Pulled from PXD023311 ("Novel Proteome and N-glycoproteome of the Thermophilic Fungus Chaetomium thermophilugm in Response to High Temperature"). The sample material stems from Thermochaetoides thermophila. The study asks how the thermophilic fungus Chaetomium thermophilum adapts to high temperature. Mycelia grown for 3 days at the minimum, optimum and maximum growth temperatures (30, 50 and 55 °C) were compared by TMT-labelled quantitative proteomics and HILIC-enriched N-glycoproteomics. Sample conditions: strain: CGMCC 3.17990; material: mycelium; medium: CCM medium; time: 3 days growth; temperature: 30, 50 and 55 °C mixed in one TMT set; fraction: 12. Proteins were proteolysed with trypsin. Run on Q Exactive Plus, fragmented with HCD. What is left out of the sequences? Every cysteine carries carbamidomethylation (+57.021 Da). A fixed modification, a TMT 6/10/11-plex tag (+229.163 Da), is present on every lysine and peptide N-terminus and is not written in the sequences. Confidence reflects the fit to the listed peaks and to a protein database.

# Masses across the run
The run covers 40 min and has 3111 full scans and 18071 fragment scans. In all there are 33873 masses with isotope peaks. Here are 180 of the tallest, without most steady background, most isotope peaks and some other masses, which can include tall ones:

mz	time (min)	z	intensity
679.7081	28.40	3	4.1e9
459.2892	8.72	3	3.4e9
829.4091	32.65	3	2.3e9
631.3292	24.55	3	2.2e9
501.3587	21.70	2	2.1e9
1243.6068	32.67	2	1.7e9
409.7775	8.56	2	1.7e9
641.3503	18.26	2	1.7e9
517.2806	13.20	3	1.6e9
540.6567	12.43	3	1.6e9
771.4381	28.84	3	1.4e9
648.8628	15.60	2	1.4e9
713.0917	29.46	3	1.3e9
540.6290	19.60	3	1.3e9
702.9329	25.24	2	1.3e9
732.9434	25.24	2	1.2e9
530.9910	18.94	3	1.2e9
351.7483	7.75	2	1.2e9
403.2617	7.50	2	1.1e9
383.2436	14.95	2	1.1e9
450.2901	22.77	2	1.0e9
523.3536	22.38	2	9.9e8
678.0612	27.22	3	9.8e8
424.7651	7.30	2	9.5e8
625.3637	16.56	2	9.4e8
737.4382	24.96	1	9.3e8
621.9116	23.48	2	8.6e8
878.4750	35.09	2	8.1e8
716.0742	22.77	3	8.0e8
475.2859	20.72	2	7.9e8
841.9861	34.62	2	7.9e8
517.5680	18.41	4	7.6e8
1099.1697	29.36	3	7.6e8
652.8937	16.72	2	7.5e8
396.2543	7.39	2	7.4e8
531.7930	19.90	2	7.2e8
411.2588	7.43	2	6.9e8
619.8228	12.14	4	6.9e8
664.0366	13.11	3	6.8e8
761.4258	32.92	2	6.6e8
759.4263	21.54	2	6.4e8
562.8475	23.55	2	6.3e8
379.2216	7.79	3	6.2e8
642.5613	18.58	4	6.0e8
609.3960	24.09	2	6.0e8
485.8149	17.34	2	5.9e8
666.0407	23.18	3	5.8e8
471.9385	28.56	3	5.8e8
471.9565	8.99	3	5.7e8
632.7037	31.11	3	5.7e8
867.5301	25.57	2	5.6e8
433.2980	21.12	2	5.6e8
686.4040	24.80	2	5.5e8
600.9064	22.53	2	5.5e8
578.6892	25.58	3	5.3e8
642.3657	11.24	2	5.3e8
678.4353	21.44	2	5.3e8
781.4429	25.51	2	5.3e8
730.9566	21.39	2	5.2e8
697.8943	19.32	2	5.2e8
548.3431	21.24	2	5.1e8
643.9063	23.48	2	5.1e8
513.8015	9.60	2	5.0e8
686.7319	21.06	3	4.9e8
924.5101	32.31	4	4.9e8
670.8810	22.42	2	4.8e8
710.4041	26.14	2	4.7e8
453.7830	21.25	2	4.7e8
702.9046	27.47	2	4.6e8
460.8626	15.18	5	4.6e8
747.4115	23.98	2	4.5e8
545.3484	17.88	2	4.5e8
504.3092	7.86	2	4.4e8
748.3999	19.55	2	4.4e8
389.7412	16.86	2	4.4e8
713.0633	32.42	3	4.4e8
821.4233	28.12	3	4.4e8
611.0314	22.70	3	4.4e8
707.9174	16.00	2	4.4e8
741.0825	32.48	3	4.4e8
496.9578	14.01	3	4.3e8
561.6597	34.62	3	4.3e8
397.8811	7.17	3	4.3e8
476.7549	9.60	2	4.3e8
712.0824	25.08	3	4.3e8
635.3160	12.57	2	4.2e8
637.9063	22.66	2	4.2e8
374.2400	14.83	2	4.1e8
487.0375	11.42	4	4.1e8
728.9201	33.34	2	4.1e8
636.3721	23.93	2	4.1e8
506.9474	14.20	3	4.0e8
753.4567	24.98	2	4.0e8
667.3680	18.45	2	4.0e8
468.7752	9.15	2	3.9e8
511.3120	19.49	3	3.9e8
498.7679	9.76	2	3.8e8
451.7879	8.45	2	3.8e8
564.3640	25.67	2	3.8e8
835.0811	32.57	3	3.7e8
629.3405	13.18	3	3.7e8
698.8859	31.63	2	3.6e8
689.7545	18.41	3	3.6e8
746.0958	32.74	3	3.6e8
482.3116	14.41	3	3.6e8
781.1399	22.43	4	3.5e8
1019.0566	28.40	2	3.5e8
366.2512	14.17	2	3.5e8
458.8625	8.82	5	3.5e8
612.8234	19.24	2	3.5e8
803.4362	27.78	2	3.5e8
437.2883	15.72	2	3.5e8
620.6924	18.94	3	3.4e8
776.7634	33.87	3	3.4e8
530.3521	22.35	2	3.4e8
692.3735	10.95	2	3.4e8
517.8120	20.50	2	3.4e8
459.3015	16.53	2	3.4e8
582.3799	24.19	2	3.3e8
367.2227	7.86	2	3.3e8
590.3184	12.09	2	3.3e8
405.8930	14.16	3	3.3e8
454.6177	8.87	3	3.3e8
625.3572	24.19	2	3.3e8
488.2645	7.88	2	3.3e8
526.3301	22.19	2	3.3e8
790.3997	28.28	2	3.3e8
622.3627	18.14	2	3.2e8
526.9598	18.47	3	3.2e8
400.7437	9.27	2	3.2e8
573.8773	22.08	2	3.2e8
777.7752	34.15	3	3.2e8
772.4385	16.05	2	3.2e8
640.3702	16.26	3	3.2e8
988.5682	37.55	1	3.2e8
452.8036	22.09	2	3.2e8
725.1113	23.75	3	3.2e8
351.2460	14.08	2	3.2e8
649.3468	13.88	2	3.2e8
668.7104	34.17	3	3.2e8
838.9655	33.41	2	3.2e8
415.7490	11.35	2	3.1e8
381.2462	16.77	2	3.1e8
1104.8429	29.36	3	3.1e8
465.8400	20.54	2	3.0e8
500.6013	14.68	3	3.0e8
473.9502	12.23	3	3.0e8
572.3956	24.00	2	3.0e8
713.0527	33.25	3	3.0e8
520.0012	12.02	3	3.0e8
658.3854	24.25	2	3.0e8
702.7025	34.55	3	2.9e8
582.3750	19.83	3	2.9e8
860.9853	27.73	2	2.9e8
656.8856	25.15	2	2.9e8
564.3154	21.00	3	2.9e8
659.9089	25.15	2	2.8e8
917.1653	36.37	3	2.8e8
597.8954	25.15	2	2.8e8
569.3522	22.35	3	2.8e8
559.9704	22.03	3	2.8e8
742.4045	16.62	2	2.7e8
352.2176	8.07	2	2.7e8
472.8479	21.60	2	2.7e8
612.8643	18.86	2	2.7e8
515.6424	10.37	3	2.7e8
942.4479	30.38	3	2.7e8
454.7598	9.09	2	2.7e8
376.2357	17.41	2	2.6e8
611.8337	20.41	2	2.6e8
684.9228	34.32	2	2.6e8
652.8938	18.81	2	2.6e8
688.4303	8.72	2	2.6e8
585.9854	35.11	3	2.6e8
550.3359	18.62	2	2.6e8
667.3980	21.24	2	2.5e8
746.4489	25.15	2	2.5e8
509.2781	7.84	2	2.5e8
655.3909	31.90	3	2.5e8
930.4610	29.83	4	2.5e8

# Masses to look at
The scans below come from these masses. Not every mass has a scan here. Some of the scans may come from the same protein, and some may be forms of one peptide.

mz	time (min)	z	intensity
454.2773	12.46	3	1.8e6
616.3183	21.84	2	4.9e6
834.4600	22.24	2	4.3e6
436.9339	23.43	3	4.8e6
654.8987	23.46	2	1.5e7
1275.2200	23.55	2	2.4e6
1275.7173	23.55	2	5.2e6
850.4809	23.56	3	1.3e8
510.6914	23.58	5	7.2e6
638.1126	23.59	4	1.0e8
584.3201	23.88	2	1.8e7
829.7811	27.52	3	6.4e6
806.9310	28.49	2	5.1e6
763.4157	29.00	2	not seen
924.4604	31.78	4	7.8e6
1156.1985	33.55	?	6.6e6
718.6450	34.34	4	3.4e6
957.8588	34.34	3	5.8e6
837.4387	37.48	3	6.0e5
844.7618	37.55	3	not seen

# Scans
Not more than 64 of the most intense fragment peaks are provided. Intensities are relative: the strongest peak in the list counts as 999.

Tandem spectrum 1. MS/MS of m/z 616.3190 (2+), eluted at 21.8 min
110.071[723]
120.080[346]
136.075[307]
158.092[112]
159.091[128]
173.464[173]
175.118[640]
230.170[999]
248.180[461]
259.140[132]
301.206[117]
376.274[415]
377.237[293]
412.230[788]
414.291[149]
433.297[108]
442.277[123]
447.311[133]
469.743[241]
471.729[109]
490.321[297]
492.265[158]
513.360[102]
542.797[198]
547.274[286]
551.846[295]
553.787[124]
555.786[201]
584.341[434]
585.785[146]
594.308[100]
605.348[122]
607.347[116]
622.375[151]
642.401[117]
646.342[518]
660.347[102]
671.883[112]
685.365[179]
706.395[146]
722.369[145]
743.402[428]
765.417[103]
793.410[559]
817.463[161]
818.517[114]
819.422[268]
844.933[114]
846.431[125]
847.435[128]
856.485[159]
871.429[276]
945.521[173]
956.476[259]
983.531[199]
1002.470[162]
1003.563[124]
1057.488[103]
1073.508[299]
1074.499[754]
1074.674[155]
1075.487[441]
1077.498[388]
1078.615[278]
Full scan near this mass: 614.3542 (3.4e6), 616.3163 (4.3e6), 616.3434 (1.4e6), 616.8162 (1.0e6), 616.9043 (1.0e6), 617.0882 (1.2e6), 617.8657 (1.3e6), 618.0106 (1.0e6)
Assigned peaks:
120.080  imm F
136.075  imm Y
158.092  y1-NH3
175.118  y1
230.170  intact tag
259.140  y2-NH3
547.274  b3
646.342  b4
685.365  y5
765.417  a5
793.410  b5
871.429  y7
956.476  b6
Best hit: MGEVFYTR (very likely)
Protein: Acyltransferase MbtK/IucB-like conserved domain-containing protein (CTHT_0021050, G0S3H4, Chaetomium thermophilum)

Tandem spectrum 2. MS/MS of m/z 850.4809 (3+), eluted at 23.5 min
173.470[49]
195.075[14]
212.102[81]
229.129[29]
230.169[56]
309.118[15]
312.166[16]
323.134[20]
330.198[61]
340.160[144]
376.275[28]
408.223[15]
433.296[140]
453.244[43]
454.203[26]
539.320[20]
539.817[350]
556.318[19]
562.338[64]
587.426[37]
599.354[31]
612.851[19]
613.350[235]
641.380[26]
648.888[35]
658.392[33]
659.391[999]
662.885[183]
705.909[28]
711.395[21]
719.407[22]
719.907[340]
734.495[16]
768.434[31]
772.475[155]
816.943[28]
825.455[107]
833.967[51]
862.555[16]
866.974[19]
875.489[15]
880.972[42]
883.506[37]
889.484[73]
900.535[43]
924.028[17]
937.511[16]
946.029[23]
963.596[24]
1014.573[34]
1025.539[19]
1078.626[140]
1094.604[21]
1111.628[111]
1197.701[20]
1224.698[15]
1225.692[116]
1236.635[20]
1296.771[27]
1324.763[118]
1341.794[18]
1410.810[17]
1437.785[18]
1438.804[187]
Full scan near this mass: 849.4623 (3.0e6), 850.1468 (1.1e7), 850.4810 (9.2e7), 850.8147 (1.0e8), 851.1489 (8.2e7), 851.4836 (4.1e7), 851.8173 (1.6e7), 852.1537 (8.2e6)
Assigned peaks:
212.102  internal-NP
230.169  intact tag
330.198  y4^2+
340.160  internal-PNQ
376.275  y1
433.296  y2
453.244  internal-PNQL
454.203  internal-NPNQ
539.817  b6^2+
556.318  y8^2+
562.338  y3
587.426  b1
613.350  b7^2+
641.380  y4-H2O
659.391  y4
662.885  b8^2+
711.395  b9-NH3^2+
719.907  b9^2+
734.495  b2
768.434  b10^2+
772.475  y5
816.943  b11-NH3^2+
825.455  b11^2+
862.555  b4
880.972  b12-NH3^2+
883.506  y6-NH3
889.484  b12^2+
900.535  y6
937.511  b13-NH3^2+
946.029  b13^2+
963.596  b5
1014.573  y7
1078.626  b6
1094.604  y8-NH3
1111.628  y8
1197.701  a7
1225.692  b7
1296.771  a8
1324.763  b8
1410.810  a9
1438.804  b9
Best hit: KFGATDFVNPNQLPEGK (near certain)
Protein: S-(hydroxymethyl)glutathione dehydrogenase (CTHT_0052630, G0SDQ6, Chaetomium thermophilum)

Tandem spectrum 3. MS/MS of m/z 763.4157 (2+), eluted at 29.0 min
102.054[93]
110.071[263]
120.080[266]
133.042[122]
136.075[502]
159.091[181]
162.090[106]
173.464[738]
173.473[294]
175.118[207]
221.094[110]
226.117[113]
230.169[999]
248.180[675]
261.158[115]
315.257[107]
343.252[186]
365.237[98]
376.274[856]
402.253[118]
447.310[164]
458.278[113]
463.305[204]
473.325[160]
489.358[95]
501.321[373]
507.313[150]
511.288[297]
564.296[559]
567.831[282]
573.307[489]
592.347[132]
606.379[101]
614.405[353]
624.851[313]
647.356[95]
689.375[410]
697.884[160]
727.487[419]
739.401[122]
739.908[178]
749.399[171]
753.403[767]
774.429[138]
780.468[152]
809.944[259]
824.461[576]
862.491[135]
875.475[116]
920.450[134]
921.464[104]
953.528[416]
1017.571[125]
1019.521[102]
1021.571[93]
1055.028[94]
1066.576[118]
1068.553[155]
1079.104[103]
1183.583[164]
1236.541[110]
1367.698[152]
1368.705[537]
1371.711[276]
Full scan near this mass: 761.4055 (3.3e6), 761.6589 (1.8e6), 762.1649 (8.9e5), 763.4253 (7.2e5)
Assigned peaks:
102.054  imm E
120.080  imm F
230.169  intact tag
315.257  a1
343.252  b1
376.274  y1
458.278  b2
507.313  y2
573.307  b3
606.379  y3
920.450  b6
953.528  y6
1019.521  b7
1068.553  y7
1183.583  y8
Best hit: IN(+0.98)DAFEVMK (near certain)
Protein: S-(hydroxymethyl)glutathione dehydrogenase (CTHT_0052630, G0SDQ6, Chaetomium thermophilum)

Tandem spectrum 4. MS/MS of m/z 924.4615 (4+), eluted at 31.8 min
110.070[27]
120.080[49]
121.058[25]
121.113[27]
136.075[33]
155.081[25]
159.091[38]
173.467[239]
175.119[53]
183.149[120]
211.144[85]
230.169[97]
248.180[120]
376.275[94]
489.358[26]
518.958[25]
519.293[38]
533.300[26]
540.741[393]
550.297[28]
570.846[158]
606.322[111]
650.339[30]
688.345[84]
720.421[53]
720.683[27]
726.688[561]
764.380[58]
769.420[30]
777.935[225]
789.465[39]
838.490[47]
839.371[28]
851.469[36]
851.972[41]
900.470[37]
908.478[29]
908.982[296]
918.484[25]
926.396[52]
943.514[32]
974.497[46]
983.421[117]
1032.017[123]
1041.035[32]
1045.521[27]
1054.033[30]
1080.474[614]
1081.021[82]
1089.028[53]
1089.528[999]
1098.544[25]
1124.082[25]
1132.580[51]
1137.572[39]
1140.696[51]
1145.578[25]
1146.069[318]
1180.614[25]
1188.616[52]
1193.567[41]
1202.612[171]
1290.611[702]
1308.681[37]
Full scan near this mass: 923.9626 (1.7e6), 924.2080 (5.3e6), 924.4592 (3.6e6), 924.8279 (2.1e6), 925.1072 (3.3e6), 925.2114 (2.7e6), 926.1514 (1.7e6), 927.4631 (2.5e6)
Assigned peaks:
120.080  imm F
155.081  internal-PG
175.119  y1
183.149  internal-LP-CO
211.144  internal-LP
230.169  intact tag
518.958  b10^3+
519.293  b10^3+ isotope
540.741  y9^2+
550.297  y4
570.846  b6^2+
606.322  b12^3+
688.345  b14^3+
720.421  b9^2+
726.688  b15^3+
764.380  b16^3+
769.420  b10-NH3^2+
777.935  b10^2+
839.371  y6
851.469  b11^2+
851.972  b11^2+ isotope
900.470  b12-NH3^2+
908.982  b12^2+
926.396  y7
974.497  b13^2+
983.421  y8
1032.017  b14^2+
1080.474  y9
1081.021  b15-NH3^2+
1089.528  b15^2+
1140.696  b6
1146.069  b16^2+
1193.567  y10
1202.612  b17^2+
1290.611  y11
Best hit: RKPGQDIGEDFDMDDLLPLPGSCEEVFR at M+1 (near certain)
Protein: AMP deaminase (CTHT_0003200, G0RZJ7, Chaetomium thermophilum)

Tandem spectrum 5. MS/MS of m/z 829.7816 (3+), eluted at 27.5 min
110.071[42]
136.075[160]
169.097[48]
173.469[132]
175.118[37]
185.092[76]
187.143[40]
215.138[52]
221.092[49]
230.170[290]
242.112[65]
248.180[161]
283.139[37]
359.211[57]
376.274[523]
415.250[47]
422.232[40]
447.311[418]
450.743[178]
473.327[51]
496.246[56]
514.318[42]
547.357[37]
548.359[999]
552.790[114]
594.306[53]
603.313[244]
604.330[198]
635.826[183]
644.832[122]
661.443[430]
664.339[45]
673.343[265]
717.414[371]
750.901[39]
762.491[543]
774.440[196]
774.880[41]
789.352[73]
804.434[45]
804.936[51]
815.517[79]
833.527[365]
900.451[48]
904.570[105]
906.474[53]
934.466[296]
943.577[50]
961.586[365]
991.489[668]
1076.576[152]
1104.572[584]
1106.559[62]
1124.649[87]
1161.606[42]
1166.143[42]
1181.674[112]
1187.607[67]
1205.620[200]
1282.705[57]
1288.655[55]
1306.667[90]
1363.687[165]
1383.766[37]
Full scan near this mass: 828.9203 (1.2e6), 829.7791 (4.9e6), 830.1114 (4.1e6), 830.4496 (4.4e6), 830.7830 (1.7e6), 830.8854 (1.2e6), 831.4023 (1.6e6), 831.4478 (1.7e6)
Assigned peaks:
136.075  imm Y
187.143  internal-IT-CO
215.138  internal-IT
221.092  internal-GY
230.170  intact tag
376.274  y1
447.311  y2
548.359  y3
604.330  b3
661.443  y4
717.414  b4
762.491  y5
774.440  b5
815.517  y6-H2O
833.527  y6
904.570  y7
906.474  a6
934.466  b6
943.577  y8-H2O
961.586  y8
991.489  b7
1076.576  a8
1104.572  b8
1124.649  y9
1181.674  y10
1187.607  b9-H2O
1205.620  b9
1288.655  b10-H2O
1306.667  b10
1363.687  b11
1383.766  y12
Best hit: TCLLGCGITTGYGAATITAK (near certain)
Protein: S-(hydroxymethyl)glutathione dehydrogenase (CTHT_0052630, G0SDQ6, Chaetomium thermophilum)

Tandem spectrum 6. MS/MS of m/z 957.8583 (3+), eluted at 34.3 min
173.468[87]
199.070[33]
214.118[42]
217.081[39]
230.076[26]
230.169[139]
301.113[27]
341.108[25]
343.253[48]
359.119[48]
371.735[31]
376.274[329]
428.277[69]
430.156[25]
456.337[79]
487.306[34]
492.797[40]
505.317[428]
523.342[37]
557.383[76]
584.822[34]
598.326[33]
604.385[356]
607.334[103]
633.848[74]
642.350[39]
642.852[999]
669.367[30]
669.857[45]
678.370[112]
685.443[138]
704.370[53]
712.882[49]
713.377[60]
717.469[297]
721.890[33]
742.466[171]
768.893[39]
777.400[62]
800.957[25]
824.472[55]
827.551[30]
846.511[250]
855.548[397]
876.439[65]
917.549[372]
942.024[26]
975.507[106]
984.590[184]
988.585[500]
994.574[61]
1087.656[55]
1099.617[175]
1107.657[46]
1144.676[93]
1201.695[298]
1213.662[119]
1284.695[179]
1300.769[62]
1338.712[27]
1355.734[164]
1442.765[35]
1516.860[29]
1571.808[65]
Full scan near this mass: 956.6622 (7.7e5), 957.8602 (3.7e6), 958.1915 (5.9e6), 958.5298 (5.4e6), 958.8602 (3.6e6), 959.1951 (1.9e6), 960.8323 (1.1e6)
Assigned peaks:
199.070  internal-SE-H2O
214.118  internal-VGG
217.081  internal-SE
230.076  internal-DN
230.169  intact tag
301.113  internal-DNA
341.108  internal-EDN-H2O
343.253  b1
359.119  internal-EDN
376.274  y1
430.156  internal-EDNA
456.337  b2
487.306  y2-H2O
505.317  y2
557.383  b3
604.385  y3
685.443  b4
717.469  y4
742.466  b5
827.551  a6
846.511  y5
855.548  b6
917.549  y6
984.590  b7
988.585  y7
1087.656  y8
1099.617  b8
1144.676  y9
1201.695  y10
1213.662  b9
1284.695  b10
1300.769  y11
1338.712  b11-NH3
1355.734  b11
1442.765  b12
1571.808  b13
Best hit: LLTQGIEDNAASEVGGVAAELVEK (near certain)
Protein: Importin N-terminal domain-containing protein (CTHT_0036850, G0S7M4, Chaetomium thermophilum)

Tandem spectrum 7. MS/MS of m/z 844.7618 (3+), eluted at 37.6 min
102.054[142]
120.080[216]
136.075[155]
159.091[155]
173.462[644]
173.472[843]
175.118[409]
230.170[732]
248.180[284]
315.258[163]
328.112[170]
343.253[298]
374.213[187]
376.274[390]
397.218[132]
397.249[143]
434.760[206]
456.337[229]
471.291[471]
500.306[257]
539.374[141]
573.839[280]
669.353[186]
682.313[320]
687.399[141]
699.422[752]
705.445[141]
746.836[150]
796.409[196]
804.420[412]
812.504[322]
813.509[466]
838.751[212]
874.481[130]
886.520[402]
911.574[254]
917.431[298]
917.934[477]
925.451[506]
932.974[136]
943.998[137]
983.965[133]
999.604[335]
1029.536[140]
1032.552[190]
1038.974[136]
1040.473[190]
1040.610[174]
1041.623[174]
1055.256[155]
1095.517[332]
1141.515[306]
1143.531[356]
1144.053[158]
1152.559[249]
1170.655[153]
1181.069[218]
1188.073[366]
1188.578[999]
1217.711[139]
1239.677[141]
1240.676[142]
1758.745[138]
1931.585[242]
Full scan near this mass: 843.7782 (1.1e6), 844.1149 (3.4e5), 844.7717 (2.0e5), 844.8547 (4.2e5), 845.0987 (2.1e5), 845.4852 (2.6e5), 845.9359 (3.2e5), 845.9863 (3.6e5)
Assigned peaks:
102.054  imm E
120.080  imm F
175.118  y1
230.170  intact tag
315.258  a1
343.253  b1
374.213  y4
456.337  b2
699.422  b4
746.836  y13^2+
796.409  y7
812.504  b5
838.751  parent-H2O^3+
911.574  b6
917.431  y16^2+
917.934  y16^2+ isotope
925.451  y8
1038.974  y18^2+
1040.473  y9
1040.610  b7
1095.517  y19^2+
1141.515  y10
Best hit: ILQDIVEESLTDEQFFGAAR with a sodium ion in place of a proton (+21.982 Da); the site is not settled (very likely)
Protein: Importin N-terminal domain-containing protein (CTHT_0036850, G0S7M4, Chaetomium thermophilum)

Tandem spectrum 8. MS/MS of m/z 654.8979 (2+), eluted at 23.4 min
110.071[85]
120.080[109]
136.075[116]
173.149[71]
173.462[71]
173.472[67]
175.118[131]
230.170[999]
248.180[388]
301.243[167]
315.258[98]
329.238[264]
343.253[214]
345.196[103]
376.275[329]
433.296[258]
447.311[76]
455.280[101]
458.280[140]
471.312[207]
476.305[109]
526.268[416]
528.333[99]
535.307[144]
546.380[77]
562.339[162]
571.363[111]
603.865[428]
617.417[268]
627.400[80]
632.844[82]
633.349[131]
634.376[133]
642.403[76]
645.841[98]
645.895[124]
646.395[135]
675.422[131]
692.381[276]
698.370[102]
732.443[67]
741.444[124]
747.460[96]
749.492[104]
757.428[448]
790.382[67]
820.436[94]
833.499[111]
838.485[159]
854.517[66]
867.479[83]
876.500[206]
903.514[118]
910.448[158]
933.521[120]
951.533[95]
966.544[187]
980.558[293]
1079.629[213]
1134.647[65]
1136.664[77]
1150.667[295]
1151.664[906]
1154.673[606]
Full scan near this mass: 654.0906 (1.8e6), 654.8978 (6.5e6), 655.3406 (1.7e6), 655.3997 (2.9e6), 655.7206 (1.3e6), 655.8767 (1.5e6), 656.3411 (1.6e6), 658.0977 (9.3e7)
Assigned peaks:
136.075  imm Y
230.170  intact tag
315.258  a1
343.253  b1
376.275  y1
433.296  y2
471.312  b2
562.339  y3
634.376  b3
645.895  parent-H2O^2+
646.395  parent-H2O^2+ isotope
675.422  y4
747.460  b4
838.485  y5
876.500  b5
933.521  b6
966.544  y6
Best hit: LQYLEGK (near certain)
Protein: AMP deaminase (CTHT_0003200, G0RZJ7, Chaetomium thermophilum)

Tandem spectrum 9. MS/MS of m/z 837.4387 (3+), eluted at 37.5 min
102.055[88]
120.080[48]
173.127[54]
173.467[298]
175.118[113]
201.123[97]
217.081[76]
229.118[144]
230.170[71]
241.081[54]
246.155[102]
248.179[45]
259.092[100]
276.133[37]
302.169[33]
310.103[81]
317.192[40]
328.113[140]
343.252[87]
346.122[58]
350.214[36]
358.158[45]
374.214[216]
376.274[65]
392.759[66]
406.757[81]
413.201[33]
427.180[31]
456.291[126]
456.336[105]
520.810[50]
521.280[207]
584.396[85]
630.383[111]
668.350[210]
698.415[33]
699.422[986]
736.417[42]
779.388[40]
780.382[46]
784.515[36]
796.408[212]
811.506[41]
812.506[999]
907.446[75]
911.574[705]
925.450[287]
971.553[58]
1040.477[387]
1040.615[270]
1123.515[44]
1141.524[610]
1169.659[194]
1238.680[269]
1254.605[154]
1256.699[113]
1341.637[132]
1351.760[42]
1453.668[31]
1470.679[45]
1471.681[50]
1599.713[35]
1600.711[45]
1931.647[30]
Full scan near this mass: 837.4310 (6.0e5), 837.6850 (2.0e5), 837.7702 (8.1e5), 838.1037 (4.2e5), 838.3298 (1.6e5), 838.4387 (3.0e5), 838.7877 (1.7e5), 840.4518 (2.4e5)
Relative to scan 7, the neutral mass is about 21.97 Da lighter. The peaks in common include scan 7's b6, b7, y1, y4, y7, y8, y9 and y10.
Assigned peaks:
102.055  imm E
120.080  imm F
173.127  internal-SL-CO
175.118  y1
201.123  internal-SL
217.081  internal-ES
229.118  internal-DI
230.170  intact tag
241.081  internal-EE-H2O
246.155  y2
259.092  internal-EE
276.133  internal-QF
302.169  internal-SLT
317.192  y3
328.113  internal-EES-H2O
343.252  b1
346.122  internal-EES
358.158  internal-VEE
374.214  y4
456.336  b2
521.280  y5
584.396  b3
668.350  y6
699.422  b4
779.388  y7-NH3
784.515  a5
796.408  y7
812.506  b5
907.446  y8-H2O
911.574  b6
925.450  y8
1040.477  y9
1040.615  b7
1123.515  y10-H2O
1141.524  y10
1169.659  b8
1238.680  b9-H2O
1254.605  y11
1256.699  b9
1341.637  y12
1351.760  b10-H2O
1453.668  y13-NH3
1470.679  y13
1471.681  y13 isotope
1599.713  y14
1600.711  y14 isotope
Best hit: ILQDIVEESLTDEQFFGAAR (near certain)
Protein: Importin N-terminal domain-containing protein (CTHT_0036850, G0S7M4, Chaetomium thermophilum)

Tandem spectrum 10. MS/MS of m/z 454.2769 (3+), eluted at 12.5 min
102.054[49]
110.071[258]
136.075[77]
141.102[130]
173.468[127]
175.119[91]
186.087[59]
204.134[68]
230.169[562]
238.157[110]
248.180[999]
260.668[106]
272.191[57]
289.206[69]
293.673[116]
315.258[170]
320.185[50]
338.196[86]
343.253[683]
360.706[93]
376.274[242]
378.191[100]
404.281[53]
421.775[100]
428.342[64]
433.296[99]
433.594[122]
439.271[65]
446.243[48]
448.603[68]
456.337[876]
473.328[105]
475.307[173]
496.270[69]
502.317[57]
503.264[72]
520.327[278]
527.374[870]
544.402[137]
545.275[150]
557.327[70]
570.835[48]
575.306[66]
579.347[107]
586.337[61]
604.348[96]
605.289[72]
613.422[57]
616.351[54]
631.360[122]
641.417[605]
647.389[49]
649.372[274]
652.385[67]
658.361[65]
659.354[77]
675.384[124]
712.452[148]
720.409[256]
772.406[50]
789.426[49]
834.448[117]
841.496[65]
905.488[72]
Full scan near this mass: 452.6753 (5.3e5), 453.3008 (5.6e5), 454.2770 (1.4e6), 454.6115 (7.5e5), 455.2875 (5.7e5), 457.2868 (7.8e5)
Assigned peaks:
230.169  intact tag
315.258  a1
343.253  b1
360.706  y4^2+
376.274  y1
428.342  a2
448.603  parent-NH3^3+
456.337  b2
527.374  b3
613.422  a4
641.417  b4
720.409  y4
834.448  y5
905.488  y6
Best hit: LLANTQDK (very likely)
Protein: Importin N-terminal domain-containing protein (CTHT_0036850, G0S7M4, Chaetomium thermophilum)

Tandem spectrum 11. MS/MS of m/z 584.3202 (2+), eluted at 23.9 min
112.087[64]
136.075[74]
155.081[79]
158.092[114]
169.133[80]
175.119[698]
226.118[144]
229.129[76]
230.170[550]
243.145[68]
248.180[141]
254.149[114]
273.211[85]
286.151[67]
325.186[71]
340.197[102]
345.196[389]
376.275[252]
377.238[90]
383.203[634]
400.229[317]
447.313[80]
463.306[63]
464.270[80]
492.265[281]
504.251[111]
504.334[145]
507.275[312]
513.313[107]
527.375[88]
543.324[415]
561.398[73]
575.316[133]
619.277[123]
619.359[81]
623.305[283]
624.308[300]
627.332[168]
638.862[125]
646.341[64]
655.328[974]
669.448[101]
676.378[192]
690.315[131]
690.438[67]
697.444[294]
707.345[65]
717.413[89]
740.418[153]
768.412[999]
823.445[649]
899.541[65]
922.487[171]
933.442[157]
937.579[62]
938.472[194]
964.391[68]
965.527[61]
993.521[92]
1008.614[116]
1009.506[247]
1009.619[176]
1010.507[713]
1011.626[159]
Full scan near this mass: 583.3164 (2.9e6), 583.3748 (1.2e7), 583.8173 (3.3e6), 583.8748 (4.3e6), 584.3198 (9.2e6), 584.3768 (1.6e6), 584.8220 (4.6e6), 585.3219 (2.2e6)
Assigned peaks:
112.087  imm R-NH3
136.075  imm Y
155.081  internal-PG
158.092  y1-NH3
175.119  y1
226.118  internal-PGA
229.129  y2-NH3
230.170  intact tag
286.151  y3-NH3
345.196  b1
383.203  y4-NH3
400.229  y4
464.270  a2
492.265  b2
513.313  y5
575.316  parent-H2O^2+
627.332  a3
655.328  b3
676.378  y6
740.418  a4
768.412  b4
823.445  y7
922.487  b6
965.527  a7
993.521  b7
Best hit: DFYLPGAR (near certain)
Protein: AMP deaminase (CTHT_0003200, G0RZJ7, Chaetomium thermophilum)

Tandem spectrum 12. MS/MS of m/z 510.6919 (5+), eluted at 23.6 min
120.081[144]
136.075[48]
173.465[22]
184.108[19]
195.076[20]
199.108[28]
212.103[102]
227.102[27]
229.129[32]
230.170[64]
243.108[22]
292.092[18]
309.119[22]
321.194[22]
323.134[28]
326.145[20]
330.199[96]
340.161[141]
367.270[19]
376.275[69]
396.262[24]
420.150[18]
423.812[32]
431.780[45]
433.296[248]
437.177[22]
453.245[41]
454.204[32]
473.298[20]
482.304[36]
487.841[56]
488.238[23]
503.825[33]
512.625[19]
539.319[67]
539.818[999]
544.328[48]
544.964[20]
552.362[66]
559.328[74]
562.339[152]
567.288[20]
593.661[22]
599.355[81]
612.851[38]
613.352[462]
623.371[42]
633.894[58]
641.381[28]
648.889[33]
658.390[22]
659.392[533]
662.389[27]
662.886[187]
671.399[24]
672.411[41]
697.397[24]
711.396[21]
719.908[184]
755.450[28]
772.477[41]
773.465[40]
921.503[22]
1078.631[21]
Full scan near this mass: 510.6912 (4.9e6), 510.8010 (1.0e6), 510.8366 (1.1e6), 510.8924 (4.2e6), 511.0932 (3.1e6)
The same neutral mass as scan 2, in a different charge state and at about the same time. Recurring here: that scan's b8^2+, b9^2+, y1, y2, y3, y4, y4^2+ and y5.
Assigned peaks:
120.081  imm F
184.108  internal-NP-CO
199.108  internal-PE-CO
212.103  internal-NP
227.102  internal-PE
230.170  intact tag
243.108  internal-NQ
321.194  y4-H2O^2+
326.145  internal-NPN
330.199  y4^2+
340.161  internal-PNQ
376.275  y1
396.262  b3^2+
431.780  b4^2+
433.296  y2
453.245  internal-PNQL
454.204  internal-NPNQ
473.298  b5-H2O^2+
482.304  b5^2+
539.818  b6^2+
544.328  y3-H2O
562.339  y3
613.352  b7^2+
641.381  y4-H2O
659.392  y4
662.886  b8^2+
711.396  b9-NH3^2+
719.908  b9^2+
755.450  y5-NH3
772.477  y5
1078.631  b6
Best hit: KFGATDFVNPNQLPEGK (near certain)
Protein: S-(hydroxymethyl)glutathione dehydrogenase (CTHT_0052630, G0SDQ6, Chaetomium thermophilum)

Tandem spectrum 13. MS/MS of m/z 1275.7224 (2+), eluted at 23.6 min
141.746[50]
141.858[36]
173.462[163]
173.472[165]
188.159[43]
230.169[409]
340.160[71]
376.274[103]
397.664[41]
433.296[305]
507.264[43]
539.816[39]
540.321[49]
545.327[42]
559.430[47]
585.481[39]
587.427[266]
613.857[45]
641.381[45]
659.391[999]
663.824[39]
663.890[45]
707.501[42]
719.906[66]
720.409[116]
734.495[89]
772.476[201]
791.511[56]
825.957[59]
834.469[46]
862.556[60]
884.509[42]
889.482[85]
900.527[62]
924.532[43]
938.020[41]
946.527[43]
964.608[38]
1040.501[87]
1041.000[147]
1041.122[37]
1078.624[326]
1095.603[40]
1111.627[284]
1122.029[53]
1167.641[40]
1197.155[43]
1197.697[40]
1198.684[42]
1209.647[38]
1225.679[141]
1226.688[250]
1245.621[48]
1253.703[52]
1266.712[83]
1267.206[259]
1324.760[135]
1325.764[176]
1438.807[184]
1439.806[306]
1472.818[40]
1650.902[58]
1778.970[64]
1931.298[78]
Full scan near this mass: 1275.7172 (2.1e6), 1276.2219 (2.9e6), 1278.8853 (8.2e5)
Assigned peaks:
230.169  intact tag
340.160  internal-PNQ
376.274  y1
433.296  y2
559.430  a1
587.427  b1
641.381  y4-H2O
659.391  y4
719.906  b9^2+
720.409  b9^2+ isotope
734.495  b2
772.476  y5
791.511  b3
862.556  b4
889.482  b12^2+
900.527  y6
1078.624  b6
1111.627  y8
1197.697  a7
1225.679  b7
1226.688  b7 isotope
1266.712  parent-NH3^2+
1267.206  parent-NH3^2+ isotope
1324.760  b8
1325.764  b8 isotope
1438.807  b9
1439.806  b9 isotope
Best hit: KFGATDFVNPNQLPEGK at M+1 (very likely)
Protein: S-(hydroxymethyl)glutathione dehydrogenase (CTHT_0052630, G0SDQ6, Chaetomium thermophilum)

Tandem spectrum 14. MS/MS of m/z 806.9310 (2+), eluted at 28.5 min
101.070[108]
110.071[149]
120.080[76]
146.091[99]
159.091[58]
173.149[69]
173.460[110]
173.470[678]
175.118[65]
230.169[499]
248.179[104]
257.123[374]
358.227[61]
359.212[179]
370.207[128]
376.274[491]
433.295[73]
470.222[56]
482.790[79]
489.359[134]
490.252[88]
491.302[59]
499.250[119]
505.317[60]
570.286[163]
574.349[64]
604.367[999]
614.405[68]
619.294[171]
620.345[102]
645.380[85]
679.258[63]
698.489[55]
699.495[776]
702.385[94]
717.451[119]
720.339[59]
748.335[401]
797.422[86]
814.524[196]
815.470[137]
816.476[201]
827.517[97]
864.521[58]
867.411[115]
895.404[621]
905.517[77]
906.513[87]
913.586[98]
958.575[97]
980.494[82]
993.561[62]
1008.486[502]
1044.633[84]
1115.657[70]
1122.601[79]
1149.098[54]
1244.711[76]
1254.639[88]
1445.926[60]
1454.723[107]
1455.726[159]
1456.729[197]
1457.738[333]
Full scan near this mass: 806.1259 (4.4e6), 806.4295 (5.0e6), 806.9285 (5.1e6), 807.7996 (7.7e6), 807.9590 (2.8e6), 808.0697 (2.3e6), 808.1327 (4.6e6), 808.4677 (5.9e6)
Assigned peaks:
120.080  imm F
230.169  intact tag
359.212  b1
376.274  y1
490.252  b2
604.367  y3
619.294  b3
717.451  y4
720.339  a4
748.335  b4
797.422  parent-H2O^2+
864.521  y5
867.411  a5
895.404  b5
980.494  a6
993.561  y6
1008.486  b6
1122.601  y7
Best hit: EMEEFIPMK at M+1 (near certain)
Protein: Putative phosphatidylinositol transporter protein (CTHT_0017550, G0S2K5, Chaetomium thermophilum)

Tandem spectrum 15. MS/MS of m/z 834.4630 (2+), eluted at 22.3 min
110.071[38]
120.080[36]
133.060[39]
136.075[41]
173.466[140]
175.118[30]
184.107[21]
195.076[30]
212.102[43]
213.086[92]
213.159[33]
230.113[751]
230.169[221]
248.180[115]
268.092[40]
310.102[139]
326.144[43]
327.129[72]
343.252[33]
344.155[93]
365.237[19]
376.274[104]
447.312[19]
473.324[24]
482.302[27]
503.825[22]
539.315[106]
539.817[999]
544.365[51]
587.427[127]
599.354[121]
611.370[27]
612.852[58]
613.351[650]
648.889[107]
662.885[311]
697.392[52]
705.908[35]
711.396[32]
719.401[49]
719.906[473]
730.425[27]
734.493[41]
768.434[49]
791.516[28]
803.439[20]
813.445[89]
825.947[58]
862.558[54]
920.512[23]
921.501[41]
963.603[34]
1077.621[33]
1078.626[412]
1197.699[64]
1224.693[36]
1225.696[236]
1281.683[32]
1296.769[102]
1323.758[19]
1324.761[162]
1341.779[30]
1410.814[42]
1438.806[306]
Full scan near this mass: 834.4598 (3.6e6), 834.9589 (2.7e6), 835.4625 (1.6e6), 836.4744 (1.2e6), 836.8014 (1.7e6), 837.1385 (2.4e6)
Against scan 2, this peptide measures about 881.51 Da lighter. Recurring here: scan 2's b6^2+, b7, b7^2+, b8, b8^2+, b9, b9^2+ and b10^2+. Shifted by that mass: scan 2's y7 to 133.060 (y1 here), y8 to 230.113 (y2 here).
Assigned peaks:
120.080  imm F
133.060  y1
212.102  y2-H2O
213.086  y2-NH3
230.113  y2
230.169  intact tag
326.144  y3-H2O
327.129  y3-NH3
344.155  y3
482.302  b5^2+
539.817  b6^2+
587.427  b1
613.351  b7^2+
662.885  b8^2+
711.396  b9-NH3^2+
719.906  b9^2+
734.493  b2
768.434  b10^2+
791.516  b3
825.947  parent-NH3^2+
862.558  b4
963.603  b5
1078.626  b6
1197.699  a7
1225.696  b7
1296.769  a8
1324.761  b8
1410.814  a9
1438.806  b9
Best hit: KFGATDFVNPN (near certain)
Protein: S-(hydroxymethyl)glutathione dehydrogenase (CTHT_0052630, G0SDQ6, Chaetomium thermophilum)

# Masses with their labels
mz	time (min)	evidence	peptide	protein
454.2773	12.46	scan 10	LLANTQDK	Importin N-terminal domain-containing protein (G0S7M4)
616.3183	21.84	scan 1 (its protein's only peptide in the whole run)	MGEVFYTR	Acyltransferase MbtK/IucB-like conserved domain-containing protein (G0S3H4) (rests on one peptide)
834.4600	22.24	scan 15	KFGATDFVNPN	S-(hydroxymethyl)glutathione dehydrogenase (G0SDQ6)
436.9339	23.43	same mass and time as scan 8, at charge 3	LQYLEGK	AMP deaminase (G0RZJ7)
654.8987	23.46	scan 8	LQYLEGK	AMP deaminase (G0RZJ7)
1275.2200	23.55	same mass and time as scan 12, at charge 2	KFGATDFVNPNQLPEGK	S-(hydroxymethyl)glutathione dehydrogenase (G0SDQ6)
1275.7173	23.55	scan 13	KFGATDFVNPNQLPEGK at M+1	S-(hydroxymethyl)glutathione dehydrogenase (G0SDQ6)
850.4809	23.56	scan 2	KFGATDFVNPNQLPEGK	S-(hydroxymethyl)glutathione dehydrogenase (G0SDQ6)
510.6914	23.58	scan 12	KFGATDFVNPNQLPEGK	S-(hydroxymethyl)glutathione dehydrogenase (G0SDQ6)
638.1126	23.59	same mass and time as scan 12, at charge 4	KFGATDFVNPNQLPEGK	S-(hydroxymethyl)glutathione dehydrogenase (G0SDQ6)
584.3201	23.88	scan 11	DFYLPGAR	AMP deaminase (G0RZJ7)
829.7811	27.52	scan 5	TCLLGCGITTGYGAATITAK	S-(hydroxymethyl)glutathione dehydrogenase (G0SDQ6)
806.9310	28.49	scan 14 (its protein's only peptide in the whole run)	EMEEFIPMK at M+1	Putative phosphatidylinositol transporter protein (G0S2K5) (rests on one peptide)
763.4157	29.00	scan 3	IN(+0.98)DAFEVMK	S-(hydroxymethyl)glutathione dehydrogenase (G0SDQ6)
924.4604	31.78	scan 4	RKPGQDIGEDFDMDDLLPLPGSCEEVFR at M+1	AMP deaminase (G0RZJ7)
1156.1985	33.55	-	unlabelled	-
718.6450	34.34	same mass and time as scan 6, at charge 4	LLTQGIEDNAASEVGGVAAELVEK	Importin N-terminal domain-containing protein (G0S7M4)
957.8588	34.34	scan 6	LLTQGIEDNAASEVGGVAAELVEK	Importin N-terminal domain-containing protein (G0S7M4)
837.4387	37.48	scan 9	ILQDIVEESLTDEQFFGAAR	Importin N-terminal domain-containing protein (G0S7M4)
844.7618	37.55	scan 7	ILQDIVEESLTDEQFFGAAR + a sodium ion in place of a proton (+21.982 Da) (site open)	Importin N-terminal domain-containing protein (G0S7M4)

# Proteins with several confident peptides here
- Scans 2, 3, 5, 12, 13 and 15: 4 peptides of S-(hydroxymethyl)glutathione dehydrogenase (CTHT_0052630, G0SDQ6, Chaetomium thermophilum). These scans cover residues 174-193, 239-255 and 362-370 of its 384 residues.
- Scans 4, 8 and 11: 3 peptides of AMP deaminase (CTHT_0003200, G0RZJ7, Chaetomium thermophilum). These scans cover residues 400-427, 482-488 and 921-928 of its 1142 residues.
- Scans 6, 7, 9 and 10: 3 peptides of Importin N-terminal domain-containing protein (CTHT_0036850, G0S7M4, Chaetomium thermophilum). These scans cover residues 8-15, 151-170 and 749-772 of its 1027 residues.